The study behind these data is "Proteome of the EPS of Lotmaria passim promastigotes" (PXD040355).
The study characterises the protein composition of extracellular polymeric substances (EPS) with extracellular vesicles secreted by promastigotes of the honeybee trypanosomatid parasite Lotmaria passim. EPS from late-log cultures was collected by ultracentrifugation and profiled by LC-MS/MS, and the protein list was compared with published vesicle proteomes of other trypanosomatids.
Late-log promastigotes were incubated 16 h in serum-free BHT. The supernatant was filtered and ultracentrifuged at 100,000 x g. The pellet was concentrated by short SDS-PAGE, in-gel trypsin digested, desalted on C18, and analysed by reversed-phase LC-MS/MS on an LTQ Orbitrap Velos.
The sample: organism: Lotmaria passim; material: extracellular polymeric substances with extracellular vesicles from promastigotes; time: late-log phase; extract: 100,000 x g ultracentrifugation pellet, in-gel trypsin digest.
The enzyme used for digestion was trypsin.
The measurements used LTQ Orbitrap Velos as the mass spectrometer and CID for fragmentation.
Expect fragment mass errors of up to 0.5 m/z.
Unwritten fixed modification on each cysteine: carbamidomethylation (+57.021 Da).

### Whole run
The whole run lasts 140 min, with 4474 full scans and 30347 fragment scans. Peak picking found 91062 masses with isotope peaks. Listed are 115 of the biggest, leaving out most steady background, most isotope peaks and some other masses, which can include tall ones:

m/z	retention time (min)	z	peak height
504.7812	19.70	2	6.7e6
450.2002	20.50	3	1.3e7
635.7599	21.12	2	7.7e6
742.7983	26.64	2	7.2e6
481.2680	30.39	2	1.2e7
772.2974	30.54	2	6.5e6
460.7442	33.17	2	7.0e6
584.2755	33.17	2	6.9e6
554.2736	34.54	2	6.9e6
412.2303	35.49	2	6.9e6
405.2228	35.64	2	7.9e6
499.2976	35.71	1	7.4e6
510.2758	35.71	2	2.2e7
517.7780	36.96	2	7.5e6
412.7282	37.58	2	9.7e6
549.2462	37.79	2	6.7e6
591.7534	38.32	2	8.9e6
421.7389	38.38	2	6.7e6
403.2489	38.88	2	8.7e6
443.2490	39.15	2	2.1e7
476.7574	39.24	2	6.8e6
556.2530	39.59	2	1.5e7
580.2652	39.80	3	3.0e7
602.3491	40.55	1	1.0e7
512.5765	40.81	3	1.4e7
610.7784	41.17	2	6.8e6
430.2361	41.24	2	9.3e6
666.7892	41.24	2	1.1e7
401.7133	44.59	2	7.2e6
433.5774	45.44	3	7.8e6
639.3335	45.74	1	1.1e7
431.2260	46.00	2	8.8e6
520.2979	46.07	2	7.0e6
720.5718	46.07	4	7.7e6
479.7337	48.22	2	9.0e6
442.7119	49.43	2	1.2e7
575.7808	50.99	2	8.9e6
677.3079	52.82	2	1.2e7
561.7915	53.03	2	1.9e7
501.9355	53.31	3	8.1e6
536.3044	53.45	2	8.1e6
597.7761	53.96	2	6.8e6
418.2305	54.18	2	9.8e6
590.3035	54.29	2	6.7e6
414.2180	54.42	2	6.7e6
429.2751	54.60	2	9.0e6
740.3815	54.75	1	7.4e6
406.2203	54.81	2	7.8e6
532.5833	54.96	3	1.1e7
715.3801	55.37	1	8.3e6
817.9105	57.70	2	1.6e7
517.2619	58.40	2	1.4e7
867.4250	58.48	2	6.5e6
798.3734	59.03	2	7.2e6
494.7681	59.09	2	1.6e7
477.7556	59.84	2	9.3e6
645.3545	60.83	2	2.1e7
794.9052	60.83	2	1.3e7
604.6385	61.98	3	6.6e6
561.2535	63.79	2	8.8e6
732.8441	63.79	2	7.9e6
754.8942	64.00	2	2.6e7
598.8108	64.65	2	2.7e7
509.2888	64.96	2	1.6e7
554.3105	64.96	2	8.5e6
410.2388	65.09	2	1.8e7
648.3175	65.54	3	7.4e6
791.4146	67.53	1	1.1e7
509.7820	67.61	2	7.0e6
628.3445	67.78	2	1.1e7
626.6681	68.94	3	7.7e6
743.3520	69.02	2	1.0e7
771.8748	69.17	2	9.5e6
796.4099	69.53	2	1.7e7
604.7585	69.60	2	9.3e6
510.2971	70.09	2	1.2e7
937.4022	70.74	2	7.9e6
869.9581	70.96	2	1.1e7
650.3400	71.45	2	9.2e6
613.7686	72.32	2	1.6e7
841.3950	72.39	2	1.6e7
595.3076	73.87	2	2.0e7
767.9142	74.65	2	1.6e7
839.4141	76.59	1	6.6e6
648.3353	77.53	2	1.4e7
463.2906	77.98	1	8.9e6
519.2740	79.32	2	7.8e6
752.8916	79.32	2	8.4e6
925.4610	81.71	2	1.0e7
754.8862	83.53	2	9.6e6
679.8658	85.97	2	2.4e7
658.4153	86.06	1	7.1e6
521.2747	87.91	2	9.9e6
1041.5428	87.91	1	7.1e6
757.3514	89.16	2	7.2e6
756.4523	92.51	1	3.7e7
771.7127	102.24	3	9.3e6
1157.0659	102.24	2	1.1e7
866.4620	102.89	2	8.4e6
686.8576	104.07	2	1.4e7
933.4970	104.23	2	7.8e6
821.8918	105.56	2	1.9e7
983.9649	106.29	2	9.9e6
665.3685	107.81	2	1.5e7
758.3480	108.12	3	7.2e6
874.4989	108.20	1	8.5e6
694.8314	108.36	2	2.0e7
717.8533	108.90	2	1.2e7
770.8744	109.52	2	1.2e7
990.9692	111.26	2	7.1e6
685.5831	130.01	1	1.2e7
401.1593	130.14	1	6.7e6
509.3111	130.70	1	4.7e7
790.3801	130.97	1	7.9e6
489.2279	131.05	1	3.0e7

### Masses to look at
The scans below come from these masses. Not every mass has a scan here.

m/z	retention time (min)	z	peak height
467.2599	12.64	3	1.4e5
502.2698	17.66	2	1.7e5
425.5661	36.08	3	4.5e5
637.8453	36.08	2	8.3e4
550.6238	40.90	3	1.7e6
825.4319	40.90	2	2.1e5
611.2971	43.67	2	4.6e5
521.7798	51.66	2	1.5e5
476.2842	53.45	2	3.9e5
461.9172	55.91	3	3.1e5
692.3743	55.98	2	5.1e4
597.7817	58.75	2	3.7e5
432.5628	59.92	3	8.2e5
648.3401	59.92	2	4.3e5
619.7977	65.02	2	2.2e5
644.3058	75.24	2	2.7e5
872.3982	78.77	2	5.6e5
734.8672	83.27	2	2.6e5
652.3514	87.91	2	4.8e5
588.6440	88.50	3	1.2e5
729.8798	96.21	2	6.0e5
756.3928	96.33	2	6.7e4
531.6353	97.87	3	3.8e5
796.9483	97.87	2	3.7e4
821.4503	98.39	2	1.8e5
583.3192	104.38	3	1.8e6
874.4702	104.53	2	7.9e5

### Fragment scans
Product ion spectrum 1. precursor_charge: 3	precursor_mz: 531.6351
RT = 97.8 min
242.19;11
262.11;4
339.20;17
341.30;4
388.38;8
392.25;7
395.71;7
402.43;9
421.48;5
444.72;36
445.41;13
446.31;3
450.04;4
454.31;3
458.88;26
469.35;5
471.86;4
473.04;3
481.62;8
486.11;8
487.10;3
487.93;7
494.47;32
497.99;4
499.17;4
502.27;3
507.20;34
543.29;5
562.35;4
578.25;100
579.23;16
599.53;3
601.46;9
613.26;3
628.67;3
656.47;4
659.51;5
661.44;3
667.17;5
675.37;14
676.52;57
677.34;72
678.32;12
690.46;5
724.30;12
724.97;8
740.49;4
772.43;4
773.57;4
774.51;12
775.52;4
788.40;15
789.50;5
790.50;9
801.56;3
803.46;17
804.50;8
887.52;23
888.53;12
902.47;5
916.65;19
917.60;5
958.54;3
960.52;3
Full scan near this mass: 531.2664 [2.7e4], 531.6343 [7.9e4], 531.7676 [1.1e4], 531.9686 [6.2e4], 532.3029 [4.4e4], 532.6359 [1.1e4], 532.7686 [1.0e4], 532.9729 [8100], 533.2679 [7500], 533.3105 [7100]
Assignment: LKPFIGFLVADMNK
Estimated probability: 99%
What each peak is:
  242.19 b2
  339.20 b3
  392.25 y3
  395.71 y7(2+)
  402.43 b7(2+)
  458.88 b8(2+)
  507.20 y4
  578.25 y5
  579.23 y5 M+1
  601.46 b11(2+)
  656.47 b6
  676.52 y12(2+)
  677.34 y6
  678.32 y6 M+1
  724.30 b13(2+)
  740.49 y13(2+)
  772.43 y7-H2O
  790.50 y7
  803.46 b7
  804.50 b7 M+1
  916.65 b8
  917.60 b8 M+1

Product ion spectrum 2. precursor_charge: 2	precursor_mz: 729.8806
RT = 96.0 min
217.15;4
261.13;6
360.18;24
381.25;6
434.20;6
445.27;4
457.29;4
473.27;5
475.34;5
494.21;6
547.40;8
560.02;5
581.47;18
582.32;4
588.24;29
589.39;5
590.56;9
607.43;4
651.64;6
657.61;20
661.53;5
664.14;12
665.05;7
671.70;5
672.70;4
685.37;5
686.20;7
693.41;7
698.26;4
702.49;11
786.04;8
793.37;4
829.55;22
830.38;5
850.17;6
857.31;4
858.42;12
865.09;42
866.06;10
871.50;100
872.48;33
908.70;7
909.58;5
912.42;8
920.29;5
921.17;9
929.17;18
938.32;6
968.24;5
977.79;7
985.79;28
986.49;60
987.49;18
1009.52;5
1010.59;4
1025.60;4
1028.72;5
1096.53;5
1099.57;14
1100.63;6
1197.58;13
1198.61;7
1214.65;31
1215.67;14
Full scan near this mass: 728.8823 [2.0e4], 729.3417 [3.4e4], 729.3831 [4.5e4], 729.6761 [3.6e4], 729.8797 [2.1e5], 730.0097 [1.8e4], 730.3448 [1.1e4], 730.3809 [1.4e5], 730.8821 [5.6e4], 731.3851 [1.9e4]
Assignment: MLDLDPNILTADK
Estimated probability: 99%
What each peak is:
  217.15 a2
  360.18 b3
  434.20 y4
  445.27 a4
  473.27 b4
  547.40 y5
  588.24 b5
  589.39 b5 M+1
  685.37 b6
  871.50 y8
  872.48 y8 M+1
  912.42 b8
  986.49 y9
  987.49 y9 M+1
  1025.60 b9
  1099.57 y10
  1100.63 y10 M+1
  1197.58 b11
  1198.61 b11 M+1
  1214.65 y11
  1215.67 y11 M+1

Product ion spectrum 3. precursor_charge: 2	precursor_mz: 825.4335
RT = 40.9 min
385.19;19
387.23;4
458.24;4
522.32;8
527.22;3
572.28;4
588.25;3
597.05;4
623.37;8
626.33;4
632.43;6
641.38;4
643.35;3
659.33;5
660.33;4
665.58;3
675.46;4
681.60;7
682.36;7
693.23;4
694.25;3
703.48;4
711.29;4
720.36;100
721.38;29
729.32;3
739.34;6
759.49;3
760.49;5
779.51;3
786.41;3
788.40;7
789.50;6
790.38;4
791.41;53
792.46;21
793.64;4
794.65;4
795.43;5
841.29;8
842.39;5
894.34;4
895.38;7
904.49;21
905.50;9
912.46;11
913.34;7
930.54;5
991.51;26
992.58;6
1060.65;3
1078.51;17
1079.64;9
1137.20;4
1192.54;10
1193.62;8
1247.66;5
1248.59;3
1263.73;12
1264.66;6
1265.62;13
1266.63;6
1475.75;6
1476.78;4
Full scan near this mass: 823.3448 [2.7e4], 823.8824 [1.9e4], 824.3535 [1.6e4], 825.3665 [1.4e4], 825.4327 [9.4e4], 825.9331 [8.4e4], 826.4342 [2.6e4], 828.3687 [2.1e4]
Assignment: ATDVANSSLAPTHPIR
Estimated probability: 99%
What each peak is:
  385.19 y3
  387.23 b4
  458.24 b5
  522.32 y4
  572.28 b6
  623.37 y5
  632.43 y12(2+)
  641.38 b7-H2O
  659.33 b7
  720.36 y6
  721.38 y6 M+1
  739.34 y14(2+)
  791.41 y7
  792.46 y7 M+1
  841.29 b9-H2O
  904.49 y8
  905.50 y8 M+1
  912.46 b10-H2O
  930.54 b10
  991.51 y9
  992.58 y9 M+1
  1078.51 y10
  1079.64 y10 M+1
  1192.54 y11
  1193.62 y11 M+1
  1247.66 b13-H2O
  1263.73 y12
  1264.66 y12 M+1
  1265.62 b13
  1266.63 b13 M+1
  1475.75 b15
  1476.78 b15 M+1

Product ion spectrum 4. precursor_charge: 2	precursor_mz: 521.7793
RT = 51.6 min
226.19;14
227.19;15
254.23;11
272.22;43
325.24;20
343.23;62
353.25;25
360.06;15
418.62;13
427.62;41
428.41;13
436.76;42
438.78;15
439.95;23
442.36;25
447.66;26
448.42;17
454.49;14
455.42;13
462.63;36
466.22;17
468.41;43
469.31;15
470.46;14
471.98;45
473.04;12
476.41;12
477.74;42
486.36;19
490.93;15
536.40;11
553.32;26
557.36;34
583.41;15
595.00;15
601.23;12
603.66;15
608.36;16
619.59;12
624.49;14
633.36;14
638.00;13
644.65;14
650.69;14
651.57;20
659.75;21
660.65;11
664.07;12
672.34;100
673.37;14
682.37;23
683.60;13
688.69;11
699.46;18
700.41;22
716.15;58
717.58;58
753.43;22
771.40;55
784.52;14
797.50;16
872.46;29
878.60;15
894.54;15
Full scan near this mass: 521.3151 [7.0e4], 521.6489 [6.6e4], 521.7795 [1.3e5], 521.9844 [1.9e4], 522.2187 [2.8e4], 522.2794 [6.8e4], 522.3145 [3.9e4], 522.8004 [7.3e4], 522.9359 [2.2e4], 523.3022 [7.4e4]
Assignment: GLTVDDVAPR
Estimated probability: 99%
What each peak is:
  254.23 y2-H2O or b3-H2O
  272.22 y2 or b3
  325.24 y3-H2O
  343.23 y3
  353.25 b4-H2O
  436.76 y8(2+)
  442.36 y4
  486.36 b5
  557.36 y5
  601.23 b6
  672.34 y6
  673.37 y6 M+1
  682.37 b7-H2O
  700.41 b7
  753.43 b8-H2O or y7-H2O
  771.40 y7
  872.46 y8

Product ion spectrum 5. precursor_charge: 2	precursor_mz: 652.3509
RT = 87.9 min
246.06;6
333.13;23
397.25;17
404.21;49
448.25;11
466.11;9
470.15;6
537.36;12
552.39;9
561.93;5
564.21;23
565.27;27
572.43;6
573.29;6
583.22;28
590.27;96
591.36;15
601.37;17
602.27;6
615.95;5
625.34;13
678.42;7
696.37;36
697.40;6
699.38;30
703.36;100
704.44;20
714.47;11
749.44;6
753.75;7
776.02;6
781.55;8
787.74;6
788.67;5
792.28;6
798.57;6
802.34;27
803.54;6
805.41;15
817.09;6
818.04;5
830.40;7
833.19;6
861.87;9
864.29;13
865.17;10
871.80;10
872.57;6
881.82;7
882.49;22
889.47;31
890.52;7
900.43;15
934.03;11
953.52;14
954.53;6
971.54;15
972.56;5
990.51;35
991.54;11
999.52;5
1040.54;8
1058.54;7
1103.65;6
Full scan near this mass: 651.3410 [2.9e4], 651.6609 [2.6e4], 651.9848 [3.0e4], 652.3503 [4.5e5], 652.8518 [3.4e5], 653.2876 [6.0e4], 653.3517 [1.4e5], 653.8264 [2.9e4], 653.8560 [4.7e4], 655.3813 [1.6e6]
Assignment: EAITSVLWASAR
Estimated probability: 99%
What each peak is:
  246.06 y2
  333.13 y3
  397.25 b4-H2O
  404.21 y4
  552.39 y10(2+)
  583.22 b6-H2O
  590.27 y5
  591.36 y5 M+1
  601.37 b6
  602.27 b6 M+1
  696.37 b7-H2O
  703.36 y6
  704.44 y6 M+1
  714.47 b7
  802.34 y7
  803.54 y7 M+1
  882.49 b8-H2O
  889.47 y8
  890.52 y8 M+1
  900.43 b8
  953.52 b9-H2O
  954.53 b9-H2O M+1
  971.54 b9
  990.51 y9
  991.54 y9 M+1
  1040.54 b10-H2O
  1058.54 b10
  1103.65 y10

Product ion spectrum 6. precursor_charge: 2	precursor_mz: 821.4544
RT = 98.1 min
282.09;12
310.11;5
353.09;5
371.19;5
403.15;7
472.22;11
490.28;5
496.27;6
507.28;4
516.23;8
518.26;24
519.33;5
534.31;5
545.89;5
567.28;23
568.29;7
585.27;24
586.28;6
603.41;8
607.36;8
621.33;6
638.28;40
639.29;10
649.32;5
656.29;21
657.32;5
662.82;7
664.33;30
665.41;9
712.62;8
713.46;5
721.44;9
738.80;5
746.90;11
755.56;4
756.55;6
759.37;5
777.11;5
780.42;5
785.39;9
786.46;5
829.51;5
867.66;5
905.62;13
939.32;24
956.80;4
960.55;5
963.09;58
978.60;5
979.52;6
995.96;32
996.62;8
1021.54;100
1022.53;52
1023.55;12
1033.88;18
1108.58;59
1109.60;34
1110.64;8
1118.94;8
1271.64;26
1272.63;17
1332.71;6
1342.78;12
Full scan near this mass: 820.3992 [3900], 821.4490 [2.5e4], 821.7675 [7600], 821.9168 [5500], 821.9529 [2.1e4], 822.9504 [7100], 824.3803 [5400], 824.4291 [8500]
Assignment: LSVAYSPLFGPTVYK
Estimated probability: 99%
What each peak is:
  282.09 b3-H2O
  310.11 y2
  371.19 b4
  516.23 b5-H2O
  534.31 b5
  603.41 b6-H2O
  607.36 y5
  621.33 b6
  664.33 y6
  665.41 y6 M+1
  721.44 y13(2+)
  960.55 b9-H2O
  978.60 b9
  1021.54 y9
  1022.53 y9 M+1
  1108.58 y10
  1109.60 y10 M+1
  1271.64 y11
  1272.63 y11 M+1
  1332.71 b13
  1342.78 y12

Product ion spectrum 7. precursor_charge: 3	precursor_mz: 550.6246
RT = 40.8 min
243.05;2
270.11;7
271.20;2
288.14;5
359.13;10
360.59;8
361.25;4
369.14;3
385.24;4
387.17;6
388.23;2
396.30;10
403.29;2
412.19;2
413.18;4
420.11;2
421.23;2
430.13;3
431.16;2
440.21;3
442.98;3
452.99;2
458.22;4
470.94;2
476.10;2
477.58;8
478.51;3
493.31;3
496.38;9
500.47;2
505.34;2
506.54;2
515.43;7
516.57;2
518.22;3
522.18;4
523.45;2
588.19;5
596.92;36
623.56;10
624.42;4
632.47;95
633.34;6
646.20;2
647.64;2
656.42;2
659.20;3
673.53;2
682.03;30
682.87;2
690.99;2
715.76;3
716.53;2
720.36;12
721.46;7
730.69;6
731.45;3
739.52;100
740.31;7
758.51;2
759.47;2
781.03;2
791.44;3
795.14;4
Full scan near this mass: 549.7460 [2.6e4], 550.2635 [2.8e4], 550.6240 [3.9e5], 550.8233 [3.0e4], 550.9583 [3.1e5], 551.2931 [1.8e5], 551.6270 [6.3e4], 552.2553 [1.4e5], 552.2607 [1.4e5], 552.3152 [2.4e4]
Same neutral mass as scan 3, in a different charge state and at about the same time. Shared peaks include that scan's b4, b5, b7, y3, y6, y7, y12(2+) and y14(2+).
Assignment: ATDVANSSLAPTHPIR
Estimated probability: 99%
What each peak is:
  359.13 a4
  360.59 y10(3+) or y6(2+)
  369.14 b4-H2O
  385.24 y3
  387.17 b4
  388.23 b4 M+1
  396.30 y7(2+)
  440.21 b5-H2O
  458.22 b5
  496.38 y9(2+)
  596.92 y11(2+)
  632.47 y12(2+)
  659.20 b7
  682.03 y13(2+) or b14(2+)
  720.36 y6
  721.46 y6 M+1
  739.52 y14(2+)
  791.44 y7

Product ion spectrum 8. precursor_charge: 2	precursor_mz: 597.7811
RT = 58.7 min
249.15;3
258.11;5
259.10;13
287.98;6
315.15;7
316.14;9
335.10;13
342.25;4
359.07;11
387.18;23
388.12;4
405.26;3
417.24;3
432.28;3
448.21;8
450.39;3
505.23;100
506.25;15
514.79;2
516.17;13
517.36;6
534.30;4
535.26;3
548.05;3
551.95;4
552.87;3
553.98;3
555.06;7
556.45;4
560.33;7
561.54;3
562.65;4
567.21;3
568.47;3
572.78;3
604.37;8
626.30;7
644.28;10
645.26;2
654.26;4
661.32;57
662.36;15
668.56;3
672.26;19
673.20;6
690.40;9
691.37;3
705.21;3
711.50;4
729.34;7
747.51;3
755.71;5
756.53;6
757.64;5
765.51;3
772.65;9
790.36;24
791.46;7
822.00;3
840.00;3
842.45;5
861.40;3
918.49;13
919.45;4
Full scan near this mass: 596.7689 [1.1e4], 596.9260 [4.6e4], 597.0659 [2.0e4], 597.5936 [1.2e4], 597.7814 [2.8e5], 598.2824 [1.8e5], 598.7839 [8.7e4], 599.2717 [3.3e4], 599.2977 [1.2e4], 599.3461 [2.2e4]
Assignment: EFGAEGVGLCR
Estimated probability: 99%
What each peak is:
  249.15 a2
  259.10 b2-H2O
  316.14 b3-H2O
  335.10 y2
  387.18 b4-H2O
  388.12 b4-H2O M+1
  405.26 b4
  448.21 y3
  505.23 y4
  506.25 y4 M+1
  516.17 b5-H2O
  517.36 b5-H2O M+1
  534.30 b5
  604.37 y5
  644.28 y6-NH3
  645.26 y6-NH3 M+1
  661.32 y6
  662.36 y6 M+1
  672.26 b7-H2O
  673.20 b7-H2O M+1
  690.40 b7
  691.37 b7 M+1
  729.34 b8-H2O
  790.36 y7
  791.46 y7 M+1
  842.45 b9-H2O
  861.40 y8
  918.49 y9
  919.45 y9 M+1

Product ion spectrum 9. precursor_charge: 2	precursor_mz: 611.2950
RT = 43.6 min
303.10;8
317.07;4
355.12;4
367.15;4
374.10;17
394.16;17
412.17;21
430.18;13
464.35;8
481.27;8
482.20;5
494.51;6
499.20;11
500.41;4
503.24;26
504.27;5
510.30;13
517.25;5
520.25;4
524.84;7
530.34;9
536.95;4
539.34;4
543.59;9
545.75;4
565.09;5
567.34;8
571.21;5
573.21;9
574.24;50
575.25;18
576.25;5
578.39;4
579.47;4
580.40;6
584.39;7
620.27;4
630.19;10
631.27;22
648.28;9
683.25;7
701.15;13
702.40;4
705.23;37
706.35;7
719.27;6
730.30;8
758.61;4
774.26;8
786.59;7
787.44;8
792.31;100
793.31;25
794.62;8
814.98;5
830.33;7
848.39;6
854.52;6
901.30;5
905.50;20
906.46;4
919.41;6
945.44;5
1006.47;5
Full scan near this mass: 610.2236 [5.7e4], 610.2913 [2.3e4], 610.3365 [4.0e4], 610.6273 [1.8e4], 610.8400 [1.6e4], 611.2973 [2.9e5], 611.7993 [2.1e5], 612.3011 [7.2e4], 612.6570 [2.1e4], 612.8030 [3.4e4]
Assignment: GSATLSMAEAGAR
Estimated probability: 99%
What each peak is:
  303.10 y3
  317.07 b4
  374.10 y4
  412.17 b5-H2O
  430.18 b5
  499.20 b6-H2O
  503.24 y5
  504.27 y5 M+1
  517.25 b6
  530.34 y11-H2O(2+)
  574.24 y6
  575.25 y6 M+1
  620.27 a7
  630.19 b7-H2O
  648.28 b7
  705.23 y7
  706.35 y7 M+1
  719.27 b8
  774.26 y8-H2O
  792.31 y8
  793.31 y8 M+1
  830.33 b9-H2O
  848.39 b9
  901.30 b10-H2O
  905.50 y9
  906.46 y9 M+1
  919.41 b10
  1006.47 y10

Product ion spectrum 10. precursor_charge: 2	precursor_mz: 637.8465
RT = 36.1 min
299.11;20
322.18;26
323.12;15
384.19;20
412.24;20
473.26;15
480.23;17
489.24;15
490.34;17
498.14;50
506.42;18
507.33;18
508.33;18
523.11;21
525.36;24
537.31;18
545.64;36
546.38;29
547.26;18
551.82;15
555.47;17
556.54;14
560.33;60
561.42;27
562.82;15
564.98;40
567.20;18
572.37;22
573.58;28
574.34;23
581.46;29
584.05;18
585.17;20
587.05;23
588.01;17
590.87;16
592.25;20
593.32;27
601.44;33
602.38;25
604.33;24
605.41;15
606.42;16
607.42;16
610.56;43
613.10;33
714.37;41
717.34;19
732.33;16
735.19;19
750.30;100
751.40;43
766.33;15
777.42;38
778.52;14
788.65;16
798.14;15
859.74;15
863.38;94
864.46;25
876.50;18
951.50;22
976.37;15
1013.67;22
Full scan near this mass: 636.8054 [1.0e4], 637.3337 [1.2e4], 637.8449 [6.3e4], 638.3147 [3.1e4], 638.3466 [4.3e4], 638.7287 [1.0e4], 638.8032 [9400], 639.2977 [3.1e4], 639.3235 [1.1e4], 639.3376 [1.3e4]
Assignment: LANILHDVHDK
Estimated probability: 99%
What each peak is:
  299.11 b3
  384.19 a4
  412.24 b4
  498.14 y4
  507.33 b5-H2O or b9(2+)
  508.33 b5-NH3
  525.36 b5
  545.64 y9(2+)
  564.98 b10(2+)
  581.46 y10(2+)
  613.10 y5
  750.30 y6
  751.40 y6 M+1
  777.42 b7
  778.52 b7 M+1
  863.38 y7
  864.46 y7 M+1
  876.50 b8
  976.37 y8
  1013.67 b9

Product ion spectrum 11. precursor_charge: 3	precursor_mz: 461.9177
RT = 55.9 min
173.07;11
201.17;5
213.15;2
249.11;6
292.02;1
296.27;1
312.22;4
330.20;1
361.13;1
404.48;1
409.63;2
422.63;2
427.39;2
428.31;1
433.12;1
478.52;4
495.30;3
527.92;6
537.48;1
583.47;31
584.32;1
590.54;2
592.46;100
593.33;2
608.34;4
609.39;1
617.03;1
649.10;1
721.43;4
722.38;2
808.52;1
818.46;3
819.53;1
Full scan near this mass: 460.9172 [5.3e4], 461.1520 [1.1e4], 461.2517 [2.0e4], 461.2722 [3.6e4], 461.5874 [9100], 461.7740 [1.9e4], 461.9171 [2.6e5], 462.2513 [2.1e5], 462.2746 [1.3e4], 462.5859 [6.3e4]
Assignment: SIEVHPLANTFR
Estimated probability: 99%
What each peak is:
  173.07 a2
  201.17 b2
  312.22 b3-H2O
  409.63 y7(2+)
  478.52 y8(2+)
  527.92 y9(2+)
  583.47 y10-H2O(2+)
  592.46 y10(2+)
  608.34 y5
  609.39 y5 M+1
  721.43 y6
  722.38 y6 M+1
  818.46 y7
  819.53 y7 M+1

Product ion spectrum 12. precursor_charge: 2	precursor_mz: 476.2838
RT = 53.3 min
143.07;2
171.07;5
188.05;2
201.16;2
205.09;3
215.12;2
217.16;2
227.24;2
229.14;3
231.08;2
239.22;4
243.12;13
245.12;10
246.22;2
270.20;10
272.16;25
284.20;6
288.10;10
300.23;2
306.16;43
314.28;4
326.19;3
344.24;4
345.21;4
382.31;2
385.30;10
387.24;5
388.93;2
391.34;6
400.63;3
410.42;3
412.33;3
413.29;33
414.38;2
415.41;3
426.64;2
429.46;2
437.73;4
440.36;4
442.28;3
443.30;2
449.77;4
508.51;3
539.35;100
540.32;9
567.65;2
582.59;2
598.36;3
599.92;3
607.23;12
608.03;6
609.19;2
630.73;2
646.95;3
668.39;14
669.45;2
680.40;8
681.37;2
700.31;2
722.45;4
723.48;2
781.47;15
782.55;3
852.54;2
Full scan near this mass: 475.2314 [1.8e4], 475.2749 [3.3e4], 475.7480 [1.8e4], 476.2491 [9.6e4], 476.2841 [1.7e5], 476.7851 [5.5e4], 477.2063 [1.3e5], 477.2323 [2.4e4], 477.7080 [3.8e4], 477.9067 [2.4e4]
Assignment: VALEPGIPR
Estimated probability: 99%
What each peak is:
  171.07 b2
  270.20 y5(2+)
  272.16 y2
  284.20 b3
  385.30 y3
  413.29 b4
  414.38 b4 M+1
  442.28 y4
  539.35 y5
  540.32 y5 M+1
  668.39 y6
  669.45 y6 M+1
  680.40 b7
  681.37 b7 M+1
  781.47 y7
  782.55 y7 M+1

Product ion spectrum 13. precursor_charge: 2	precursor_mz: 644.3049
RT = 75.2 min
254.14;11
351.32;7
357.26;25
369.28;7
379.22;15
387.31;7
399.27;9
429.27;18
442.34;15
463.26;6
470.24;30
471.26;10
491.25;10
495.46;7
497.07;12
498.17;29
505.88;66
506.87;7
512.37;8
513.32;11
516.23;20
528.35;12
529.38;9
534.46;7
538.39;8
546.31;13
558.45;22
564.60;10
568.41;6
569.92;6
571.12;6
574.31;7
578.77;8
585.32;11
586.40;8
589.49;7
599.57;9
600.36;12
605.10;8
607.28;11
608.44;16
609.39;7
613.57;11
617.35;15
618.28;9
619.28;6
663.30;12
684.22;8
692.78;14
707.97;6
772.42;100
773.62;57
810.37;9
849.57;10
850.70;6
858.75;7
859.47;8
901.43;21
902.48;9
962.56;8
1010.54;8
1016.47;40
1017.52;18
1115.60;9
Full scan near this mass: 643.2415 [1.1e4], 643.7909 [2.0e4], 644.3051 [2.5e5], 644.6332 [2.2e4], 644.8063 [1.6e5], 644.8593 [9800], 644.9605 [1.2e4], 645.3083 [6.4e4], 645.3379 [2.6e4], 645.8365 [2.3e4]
Assignment: ATVDEFPVCIH
Estimated probability: 99%
What each peak is:
  254.14 b3-H2O
  369.28 b4-H2O
  387.31 b4
  429.27 y3
  498.17 b5-H2O
  516.23 b5
  528.35 y4
  558.45 y9(2+)
  663.30 b6
  772.42 y6
  859.47 b8
  901.43 y7
  902.48 y7 M+1
  1016.47 y8
  1017.52 y8 M+1
  1115.60 y9

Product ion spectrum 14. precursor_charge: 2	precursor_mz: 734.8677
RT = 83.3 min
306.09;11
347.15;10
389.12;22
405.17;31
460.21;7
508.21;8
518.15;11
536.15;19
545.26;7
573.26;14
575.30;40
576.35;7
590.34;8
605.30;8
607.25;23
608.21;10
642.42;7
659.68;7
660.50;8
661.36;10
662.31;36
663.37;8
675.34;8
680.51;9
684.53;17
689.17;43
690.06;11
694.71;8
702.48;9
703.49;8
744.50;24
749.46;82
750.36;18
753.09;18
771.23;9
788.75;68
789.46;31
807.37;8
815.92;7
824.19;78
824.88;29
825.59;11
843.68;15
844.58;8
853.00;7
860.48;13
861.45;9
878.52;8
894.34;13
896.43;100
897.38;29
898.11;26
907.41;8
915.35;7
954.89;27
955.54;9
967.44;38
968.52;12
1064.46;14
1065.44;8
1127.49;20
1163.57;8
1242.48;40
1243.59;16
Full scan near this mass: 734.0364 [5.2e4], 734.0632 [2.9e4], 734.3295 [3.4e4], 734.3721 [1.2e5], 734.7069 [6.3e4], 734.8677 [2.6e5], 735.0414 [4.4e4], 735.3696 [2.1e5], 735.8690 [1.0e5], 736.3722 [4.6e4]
Assignment: LLDCAFSSGIVMR
Estimated probability: 98%
What each peak is:
  306.09 y2
  405.17 y3
  518.15 y4
  545.26 a5
  573.26 b5
  575.30 y5
  576.35 y5 M+1
  662.31 y6
  663.37 y6 M+1
  749.46 y7
  750.36 y7 M+1
  807.37 b7
  894.34 b8
  896.43 y8
  897.38 y8 M+1
  967.44 y9
  968.52 y9 M+1
  1064.46 b10
  1065.44 b10 M+1
  1127.49 y10
  1163.57 b11
  1242.48 y11
  1243.59 y11 M+1

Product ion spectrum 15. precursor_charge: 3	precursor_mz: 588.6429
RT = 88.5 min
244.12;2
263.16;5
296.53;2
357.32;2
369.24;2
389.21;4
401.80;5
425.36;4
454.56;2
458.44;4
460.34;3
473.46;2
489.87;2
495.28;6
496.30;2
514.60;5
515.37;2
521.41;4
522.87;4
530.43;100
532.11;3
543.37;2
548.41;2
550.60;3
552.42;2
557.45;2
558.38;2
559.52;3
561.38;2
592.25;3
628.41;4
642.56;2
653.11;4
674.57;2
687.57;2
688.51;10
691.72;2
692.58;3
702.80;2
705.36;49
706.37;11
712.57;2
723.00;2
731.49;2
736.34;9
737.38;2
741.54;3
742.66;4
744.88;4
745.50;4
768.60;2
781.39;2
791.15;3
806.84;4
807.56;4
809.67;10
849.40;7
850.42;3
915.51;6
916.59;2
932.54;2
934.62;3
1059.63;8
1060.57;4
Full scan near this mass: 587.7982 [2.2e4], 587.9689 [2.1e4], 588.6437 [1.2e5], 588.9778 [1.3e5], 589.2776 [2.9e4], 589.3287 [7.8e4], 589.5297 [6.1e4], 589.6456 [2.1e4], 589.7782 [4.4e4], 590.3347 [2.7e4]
Assignment: HIDEPLPILM(ox)EAIEK
Estimated probability: 99%
What each peak is:
  389.21 y3
  401.80 b7(2+)
  425.36 y7(2+)
  458.44 b8(2+)
  460.34 y4
  495.28 b4
  496.30 b4 M+1
  530.43 y9(2+)
  592.25 b5
  688.51 b12(2+)
  705.36 b6
  706.37 b6 M+1
  736.34 y6
  737.38 y6 M+1
  744.88 b13(2+)
  809.67 b14(2+)
  849.40 y7
  850.42 y7 M+1
  915.51 b8
  916.59 b8 M+1
  1059.63 y9
  1060.57 y9 M+1

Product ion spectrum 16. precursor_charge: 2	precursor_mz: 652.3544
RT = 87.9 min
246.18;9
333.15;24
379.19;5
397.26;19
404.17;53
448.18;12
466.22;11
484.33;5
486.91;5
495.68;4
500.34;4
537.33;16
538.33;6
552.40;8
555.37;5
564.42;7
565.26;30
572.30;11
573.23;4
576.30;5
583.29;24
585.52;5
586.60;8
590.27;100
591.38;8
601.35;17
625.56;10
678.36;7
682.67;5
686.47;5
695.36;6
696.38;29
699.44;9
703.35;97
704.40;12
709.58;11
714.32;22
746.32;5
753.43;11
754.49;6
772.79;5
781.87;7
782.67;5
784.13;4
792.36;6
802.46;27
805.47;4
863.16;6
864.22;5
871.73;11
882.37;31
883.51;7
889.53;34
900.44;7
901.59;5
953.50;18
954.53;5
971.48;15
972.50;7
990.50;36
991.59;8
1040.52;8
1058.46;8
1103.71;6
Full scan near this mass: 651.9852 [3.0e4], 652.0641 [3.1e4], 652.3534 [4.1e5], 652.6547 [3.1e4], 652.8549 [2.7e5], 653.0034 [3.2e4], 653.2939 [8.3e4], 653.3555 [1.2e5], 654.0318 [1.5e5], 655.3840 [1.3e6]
The same precursor as scan 5 and at about the same time. Recurring here: scan 5's y4, y5, y6, y7, y8, y9, y10 and y10(2+).
Assignment: EAITSVLWASAR
Estimated probability: 99%
What each peak is:
  246.18 y2
  333.15 y3
  397.26 b4-H2O
  404.17 y4
  484.33 b5-H2O
  552.40 y10(2+)
  572.30 y5-H2O
  583.29 b6-H2O
  590.27 y5
  591.38 y5 M+1
  601.35 b6
  696.38 b7-H2O
  703.35 y6
  704.40 y6 M+1
  714.32 b7
  802.46 y7
  882.37 b8-H2O
  883.51 b8-H2O M+1
  889.53 y8
  900.44 b8
  901.59 b8 M+1
  953.50 b9-H2O
  954.53 b9-H2O M+1
  971.48 b9
  990.50 y9
  991.59 y9 M+1
  1040.52 b10-H2O
  1058.46 b10
  1103.71 y10

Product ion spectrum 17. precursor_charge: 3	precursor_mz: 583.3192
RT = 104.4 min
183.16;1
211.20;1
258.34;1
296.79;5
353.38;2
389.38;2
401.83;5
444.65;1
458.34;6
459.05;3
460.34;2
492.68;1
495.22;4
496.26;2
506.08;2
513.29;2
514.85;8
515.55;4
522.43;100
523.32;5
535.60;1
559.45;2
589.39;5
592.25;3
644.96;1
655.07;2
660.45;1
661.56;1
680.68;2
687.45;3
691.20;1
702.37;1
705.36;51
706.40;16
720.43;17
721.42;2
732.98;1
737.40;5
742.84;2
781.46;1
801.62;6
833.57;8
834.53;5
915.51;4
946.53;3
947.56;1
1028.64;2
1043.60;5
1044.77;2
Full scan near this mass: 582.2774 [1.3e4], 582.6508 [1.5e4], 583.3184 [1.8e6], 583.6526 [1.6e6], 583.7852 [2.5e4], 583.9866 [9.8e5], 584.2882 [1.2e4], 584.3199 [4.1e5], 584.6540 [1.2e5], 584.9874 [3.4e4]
Relative to scan 15, the neutral mass is about 15.97 Da lighter. Recurring here: that scan's b4, b5, b6, b7(2+), b8, b8(2+) and y4. Moved by the same mass, divided by the ion's charge: scan 15's b14(2+) to 801.62, y6 to 720.43, y7 to 833.57, y9 to 1043.60, y9(2+) to 522.43.
Assignment: HIDEPLPILMEAIEK
Estimated probability: 90%
What each peak is:
  296.79 b5(2+)
  401.83 b7(2+)
  458.34 b8(2+)
  460.34 y4
  495.22 b4
  513.29 y9-H2O(2+)
  514.85 b9(2+)
  522.43 y9(2+)
  589.39 y5
  592.25 b5
  687.45 b6-H2O
  705.36 b6
  706.40 b6 M+1
  720.43 y6
  721.42 y6 M+1
  801.62 b14(2+)
  833.57 y7
  834.53 y7 M+1
  915.51 b8
  946.53 y8
  947.56 y8 M+1
  1043.60 y9
  1044.77 y9 M+1

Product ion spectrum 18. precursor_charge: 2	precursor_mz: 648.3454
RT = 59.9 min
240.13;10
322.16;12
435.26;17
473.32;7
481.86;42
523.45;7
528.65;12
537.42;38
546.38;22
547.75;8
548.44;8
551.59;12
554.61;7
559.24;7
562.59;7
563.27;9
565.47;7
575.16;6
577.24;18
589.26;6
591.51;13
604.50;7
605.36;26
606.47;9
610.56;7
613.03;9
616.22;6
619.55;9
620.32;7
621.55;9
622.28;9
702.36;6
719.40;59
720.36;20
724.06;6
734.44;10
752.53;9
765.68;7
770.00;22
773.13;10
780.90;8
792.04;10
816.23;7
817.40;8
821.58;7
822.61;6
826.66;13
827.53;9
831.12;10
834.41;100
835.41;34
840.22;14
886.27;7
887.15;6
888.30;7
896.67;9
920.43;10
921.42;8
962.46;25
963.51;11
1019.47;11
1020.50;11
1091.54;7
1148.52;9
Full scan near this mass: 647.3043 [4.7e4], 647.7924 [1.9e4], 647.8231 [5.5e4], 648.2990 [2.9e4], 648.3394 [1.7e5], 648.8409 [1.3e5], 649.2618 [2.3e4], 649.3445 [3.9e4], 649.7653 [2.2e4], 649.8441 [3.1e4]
Assignment: GFEKDNGLLFR
Estimated probability: 90%
What each peak is:
  322.16 y2
  435.26 y3
  481.86 y8(2+)
  537.42 y9-H2O(2+)
  546.38 y9(2+)
  548.44 y4
  559.24 b5-H2O
  577.24 b5
  605.36 y5
  606.47 y5 M+1
  702.36 y6-NH3
  719.40 y6
  720.36 y6 M+1
  817.40 y7-NH3
  834.41 y7
  835.41 y7 M+1
  962.46 y8
  963.51 y8 M+1
  1091.54 y9

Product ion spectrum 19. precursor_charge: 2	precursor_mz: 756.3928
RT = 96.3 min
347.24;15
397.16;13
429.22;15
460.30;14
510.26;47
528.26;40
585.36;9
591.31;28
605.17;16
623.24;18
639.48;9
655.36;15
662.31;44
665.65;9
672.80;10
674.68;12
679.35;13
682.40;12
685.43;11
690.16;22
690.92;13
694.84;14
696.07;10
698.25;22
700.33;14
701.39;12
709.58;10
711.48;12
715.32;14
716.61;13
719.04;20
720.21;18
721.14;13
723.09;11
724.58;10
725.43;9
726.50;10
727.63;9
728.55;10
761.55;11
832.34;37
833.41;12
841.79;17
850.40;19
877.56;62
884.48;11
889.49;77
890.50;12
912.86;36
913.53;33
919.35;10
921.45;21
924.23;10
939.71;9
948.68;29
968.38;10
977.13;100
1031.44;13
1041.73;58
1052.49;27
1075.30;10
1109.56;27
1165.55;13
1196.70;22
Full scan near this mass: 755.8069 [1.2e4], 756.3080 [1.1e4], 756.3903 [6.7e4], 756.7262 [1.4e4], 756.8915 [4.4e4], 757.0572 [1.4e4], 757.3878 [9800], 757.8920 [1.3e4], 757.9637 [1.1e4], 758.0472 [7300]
Assignment: DSLSGYGAVAMIVTK
Estimated probability: 99%
What each peak is:
  347.24 y3
  460.30 y4
  591.31 y5
  605.17 b6-H2O
  623.24 b6
  655.36 y13(2+)
  662.31 y6
  761.55 y7
  832.34 y8 or b9-H2O
  850.40 b9
  889.49 y9
  890.50 y9 M+1
  921.45 b10
  1052.49 b11 or y10
  1109.56 y11
  1165.55 b12
  1196.70 y12

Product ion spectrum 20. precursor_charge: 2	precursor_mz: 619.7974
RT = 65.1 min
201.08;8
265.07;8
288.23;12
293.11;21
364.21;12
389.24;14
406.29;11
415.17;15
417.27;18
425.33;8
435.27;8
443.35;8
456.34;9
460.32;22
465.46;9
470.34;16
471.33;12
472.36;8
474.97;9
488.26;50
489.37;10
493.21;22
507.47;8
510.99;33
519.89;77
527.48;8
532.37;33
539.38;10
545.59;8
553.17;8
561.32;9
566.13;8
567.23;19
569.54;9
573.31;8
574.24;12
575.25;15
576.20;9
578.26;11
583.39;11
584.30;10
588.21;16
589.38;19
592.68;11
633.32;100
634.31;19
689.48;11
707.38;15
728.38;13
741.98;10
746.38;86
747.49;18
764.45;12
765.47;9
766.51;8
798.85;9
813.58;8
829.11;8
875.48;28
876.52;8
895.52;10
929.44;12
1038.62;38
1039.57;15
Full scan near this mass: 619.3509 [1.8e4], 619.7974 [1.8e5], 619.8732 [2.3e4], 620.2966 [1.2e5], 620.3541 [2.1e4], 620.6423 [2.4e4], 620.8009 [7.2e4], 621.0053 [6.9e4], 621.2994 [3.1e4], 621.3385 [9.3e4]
Assignment: AEYELTDELR
Estimated probability: 99%
What each peak is:
  201.08 b2
  288.23 y2
  364.21 b3
  417.27 y3
  493.21 b4
  510.99 y8-H2O(2+)
  519.89 y8(2+)
  532.37 y4
  578.26 a5
  588.21 b5-H2O
  633.32 y5
  634.31 y5 M+1
  707.38 b6
  728.38 y6-H2O
  746.38 y6
  747.49 y6 M+1
  875.48 y7
  876.52 y7 M+1
  1038.62 y8
  1039.57 y8 M+1

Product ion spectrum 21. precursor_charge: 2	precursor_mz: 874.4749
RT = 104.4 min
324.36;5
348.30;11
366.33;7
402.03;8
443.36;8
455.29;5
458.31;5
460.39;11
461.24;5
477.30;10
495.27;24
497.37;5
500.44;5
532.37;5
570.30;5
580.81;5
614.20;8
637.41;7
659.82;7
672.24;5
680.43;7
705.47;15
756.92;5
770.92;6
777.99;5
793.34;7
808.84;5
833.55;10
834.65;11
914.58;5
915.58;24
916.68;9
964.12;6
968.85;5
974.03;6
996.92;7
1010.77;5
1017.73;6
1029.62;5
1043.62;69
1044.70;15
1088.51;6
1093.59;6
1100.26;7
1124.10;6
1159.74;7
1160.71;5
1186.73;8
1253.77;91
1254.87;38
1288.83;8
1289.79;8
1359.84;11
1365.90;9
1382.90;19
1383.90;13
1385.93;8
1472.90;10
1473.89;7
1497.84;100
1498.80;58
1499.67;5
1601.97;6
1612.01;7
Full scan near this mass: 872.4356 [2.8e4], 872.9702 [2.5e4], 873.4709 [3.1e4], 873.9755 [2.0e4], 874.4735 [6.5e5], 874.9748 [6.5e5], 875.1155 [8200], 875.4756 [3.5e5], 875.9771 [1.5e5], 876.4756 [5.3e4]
Same neutral mass as scan 17, in a different charge state and at about the same time. Recurring here: that scan's b4, b6, b8, y4, y7 and y9.
Assignment: HIDEPLPILMEAIEK
Estimated probability: 90%
What each peak is:
  348.30 b3-H2O
  366.33 b3
  443.36 y4-NH3
  460.39 y4
  461.24 y4 M+1
  477.30 b4-H2O
  495.27 b4
  705.47 b6
  833.55 y7
  915.58 b8
  916.68 b8 M+1
  1010.77 b9-H2O
  1043.62 y9
  1044.70 y9 M+1
  1159.74 b10
  1160.71 b10 M+1
  1253.77 y11
  1254.87 y11 M+1
  1288.83 b11
  1359.84 b12
  1365.90 y12-NH3
  1382.90 y12
  1383.90 y12 M+1
  1472.90 b13
  1473.89 b13 M+1
  1497.84 y13
  1498.80 y13 M+1
  1601.97 b14

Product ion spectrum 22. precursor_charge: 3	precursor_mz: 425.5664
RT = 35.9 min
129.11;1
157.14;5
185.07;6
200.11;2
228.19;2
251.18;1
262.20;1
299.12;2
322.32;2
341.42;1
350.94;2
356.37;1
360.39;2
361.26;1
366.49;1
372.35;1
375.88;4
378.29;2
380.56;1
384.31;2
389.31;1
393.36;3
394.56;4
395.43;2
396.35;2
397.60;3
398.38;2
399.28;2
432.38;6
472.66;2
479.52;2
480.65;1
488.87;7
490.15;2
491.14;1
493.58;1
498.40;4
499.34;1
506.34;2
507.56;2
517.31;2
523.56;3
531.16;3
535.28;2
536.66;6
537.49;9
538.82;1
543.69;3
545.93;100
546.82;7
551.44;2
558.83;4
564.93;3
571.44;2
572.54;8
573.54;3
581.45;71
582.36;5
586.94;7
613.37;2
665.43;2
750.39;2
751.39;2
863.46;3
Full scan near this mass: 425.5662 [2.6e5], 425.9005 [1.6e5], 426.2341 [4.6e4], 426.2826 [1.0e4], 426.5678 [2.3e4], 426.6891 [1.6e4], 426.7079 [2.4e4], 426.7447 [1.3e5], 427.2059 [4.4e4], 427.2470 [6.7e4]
The same neutral mass as scan 10, in a different charge state and at about the same time. The peaks in common include that scan's b10(2+), y5, y6, y7, y9(2+) and y10(2+).
Assignment: LANILHDVHDK
Estimated probability: 99%
What each peak is:
  157.14 a2
  185.07 b2
  375.88 y6(2+)
  432.38 y7(2+)
  488.87 y8(2+)
  545.93 y9(2+)
  564.93 b10(2+)
  581.45 y10(2+)
  613.37 y5
  750.39 y6
  863.46 y7

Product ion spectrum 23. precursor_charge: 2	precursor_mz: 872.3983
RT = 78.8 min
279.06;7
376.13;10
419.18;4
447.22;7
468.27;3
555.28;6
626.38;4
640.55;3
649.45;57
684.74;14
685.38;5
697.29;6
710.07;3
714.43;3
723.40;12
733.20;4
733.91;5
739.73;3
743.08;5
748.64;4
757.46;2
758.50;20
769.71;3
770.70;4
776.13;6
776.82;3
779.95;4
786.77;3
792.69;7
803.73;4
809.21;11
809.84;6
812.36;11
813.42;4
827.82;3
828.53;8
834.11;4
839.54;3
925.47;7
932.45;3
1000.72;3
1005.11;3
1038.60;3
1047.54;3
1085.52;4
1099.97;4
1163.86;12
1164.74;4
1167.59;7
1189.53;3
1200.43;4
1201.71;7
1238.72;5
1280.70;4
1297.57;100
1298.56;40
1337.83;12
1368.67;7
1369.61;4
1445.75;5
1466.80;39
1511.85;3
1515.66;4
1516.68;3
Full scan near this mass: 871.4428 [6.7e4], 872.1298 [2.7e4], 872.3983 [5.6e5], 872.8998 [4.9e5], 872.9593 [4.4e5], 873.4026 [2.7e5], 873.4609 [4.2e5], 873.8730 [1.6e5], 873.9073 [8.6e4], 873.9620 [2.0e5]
Assignment: VEFAPDCLDAASYASK
Estimated probability: 99%
What each peak is:
  376.13 b3
  419.18 a4
  447.22 b4
  468.27 y4
  555.28 y5
  626.38 y6
  649.45 y12(2+)
  684.74 y13(2+)
  697.29 y7
  758.50 y14(2+)
  812.36 y8
  813.42 y8 M+1
  925.47 y9
  932.45 b8
  1047.54 b9
  1085.52 y10
  1189.53 b11
  1200.43 y11
  1297.57 y12
  1298.56 y12 M+1
  1368.67 y13
  1369.61 y13 M+1
  1515.66 y14
  1516.68 y14 M+1

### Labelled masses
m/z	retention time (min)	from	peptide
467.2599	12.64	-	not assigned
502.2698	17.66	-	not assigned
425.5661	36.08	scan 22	LANILHDVHDK
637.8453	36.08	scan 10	LANILHDVHDK
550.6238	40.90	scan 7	ATDVANSSLAPTHPIR
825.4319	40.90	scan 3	ATDVANSSLAPTHPIR
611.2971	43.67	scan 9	GSATLSMAEAGAR
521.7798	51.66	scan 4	GLTVDDVAPR
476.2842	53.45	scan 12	VALEPGIPR
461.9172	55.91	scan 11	SIEVHPLANTFR
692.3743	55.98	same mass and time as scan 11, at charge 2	SIEVHPLANTFR
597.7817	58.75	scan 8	EFGAEGVGLCR
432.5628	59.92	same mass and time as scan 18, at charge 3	GFEKDNGLLFR
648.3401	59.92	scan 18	GFEKDNGLLFR
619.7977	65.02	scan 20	AEYELTDELR
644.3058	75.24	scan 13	ATVDEFPVCIH
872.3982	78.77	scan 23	VEFAPDCLDAASYASK
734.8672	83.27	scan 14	LLDCAFSSGIVMR
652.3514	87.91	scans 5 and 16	EAITSVLWASAR
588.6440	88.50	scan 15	HIDEPLPILM(ox)EAIEK
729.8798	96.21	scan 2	MLDLDPNILTADK
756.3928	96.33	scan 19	DSLSGYGAVAMIVTK
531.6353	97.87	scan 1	LKPFIGFLVADMNK
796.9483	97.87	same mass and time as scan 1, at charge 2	LKPFIGFLVADMNK
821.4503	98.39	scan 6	LSVAYSPLFGPTVYK
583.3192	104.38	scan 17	HIDEPLPILMEAIEK
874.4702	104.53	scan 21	HIDEPLPILMEAIEK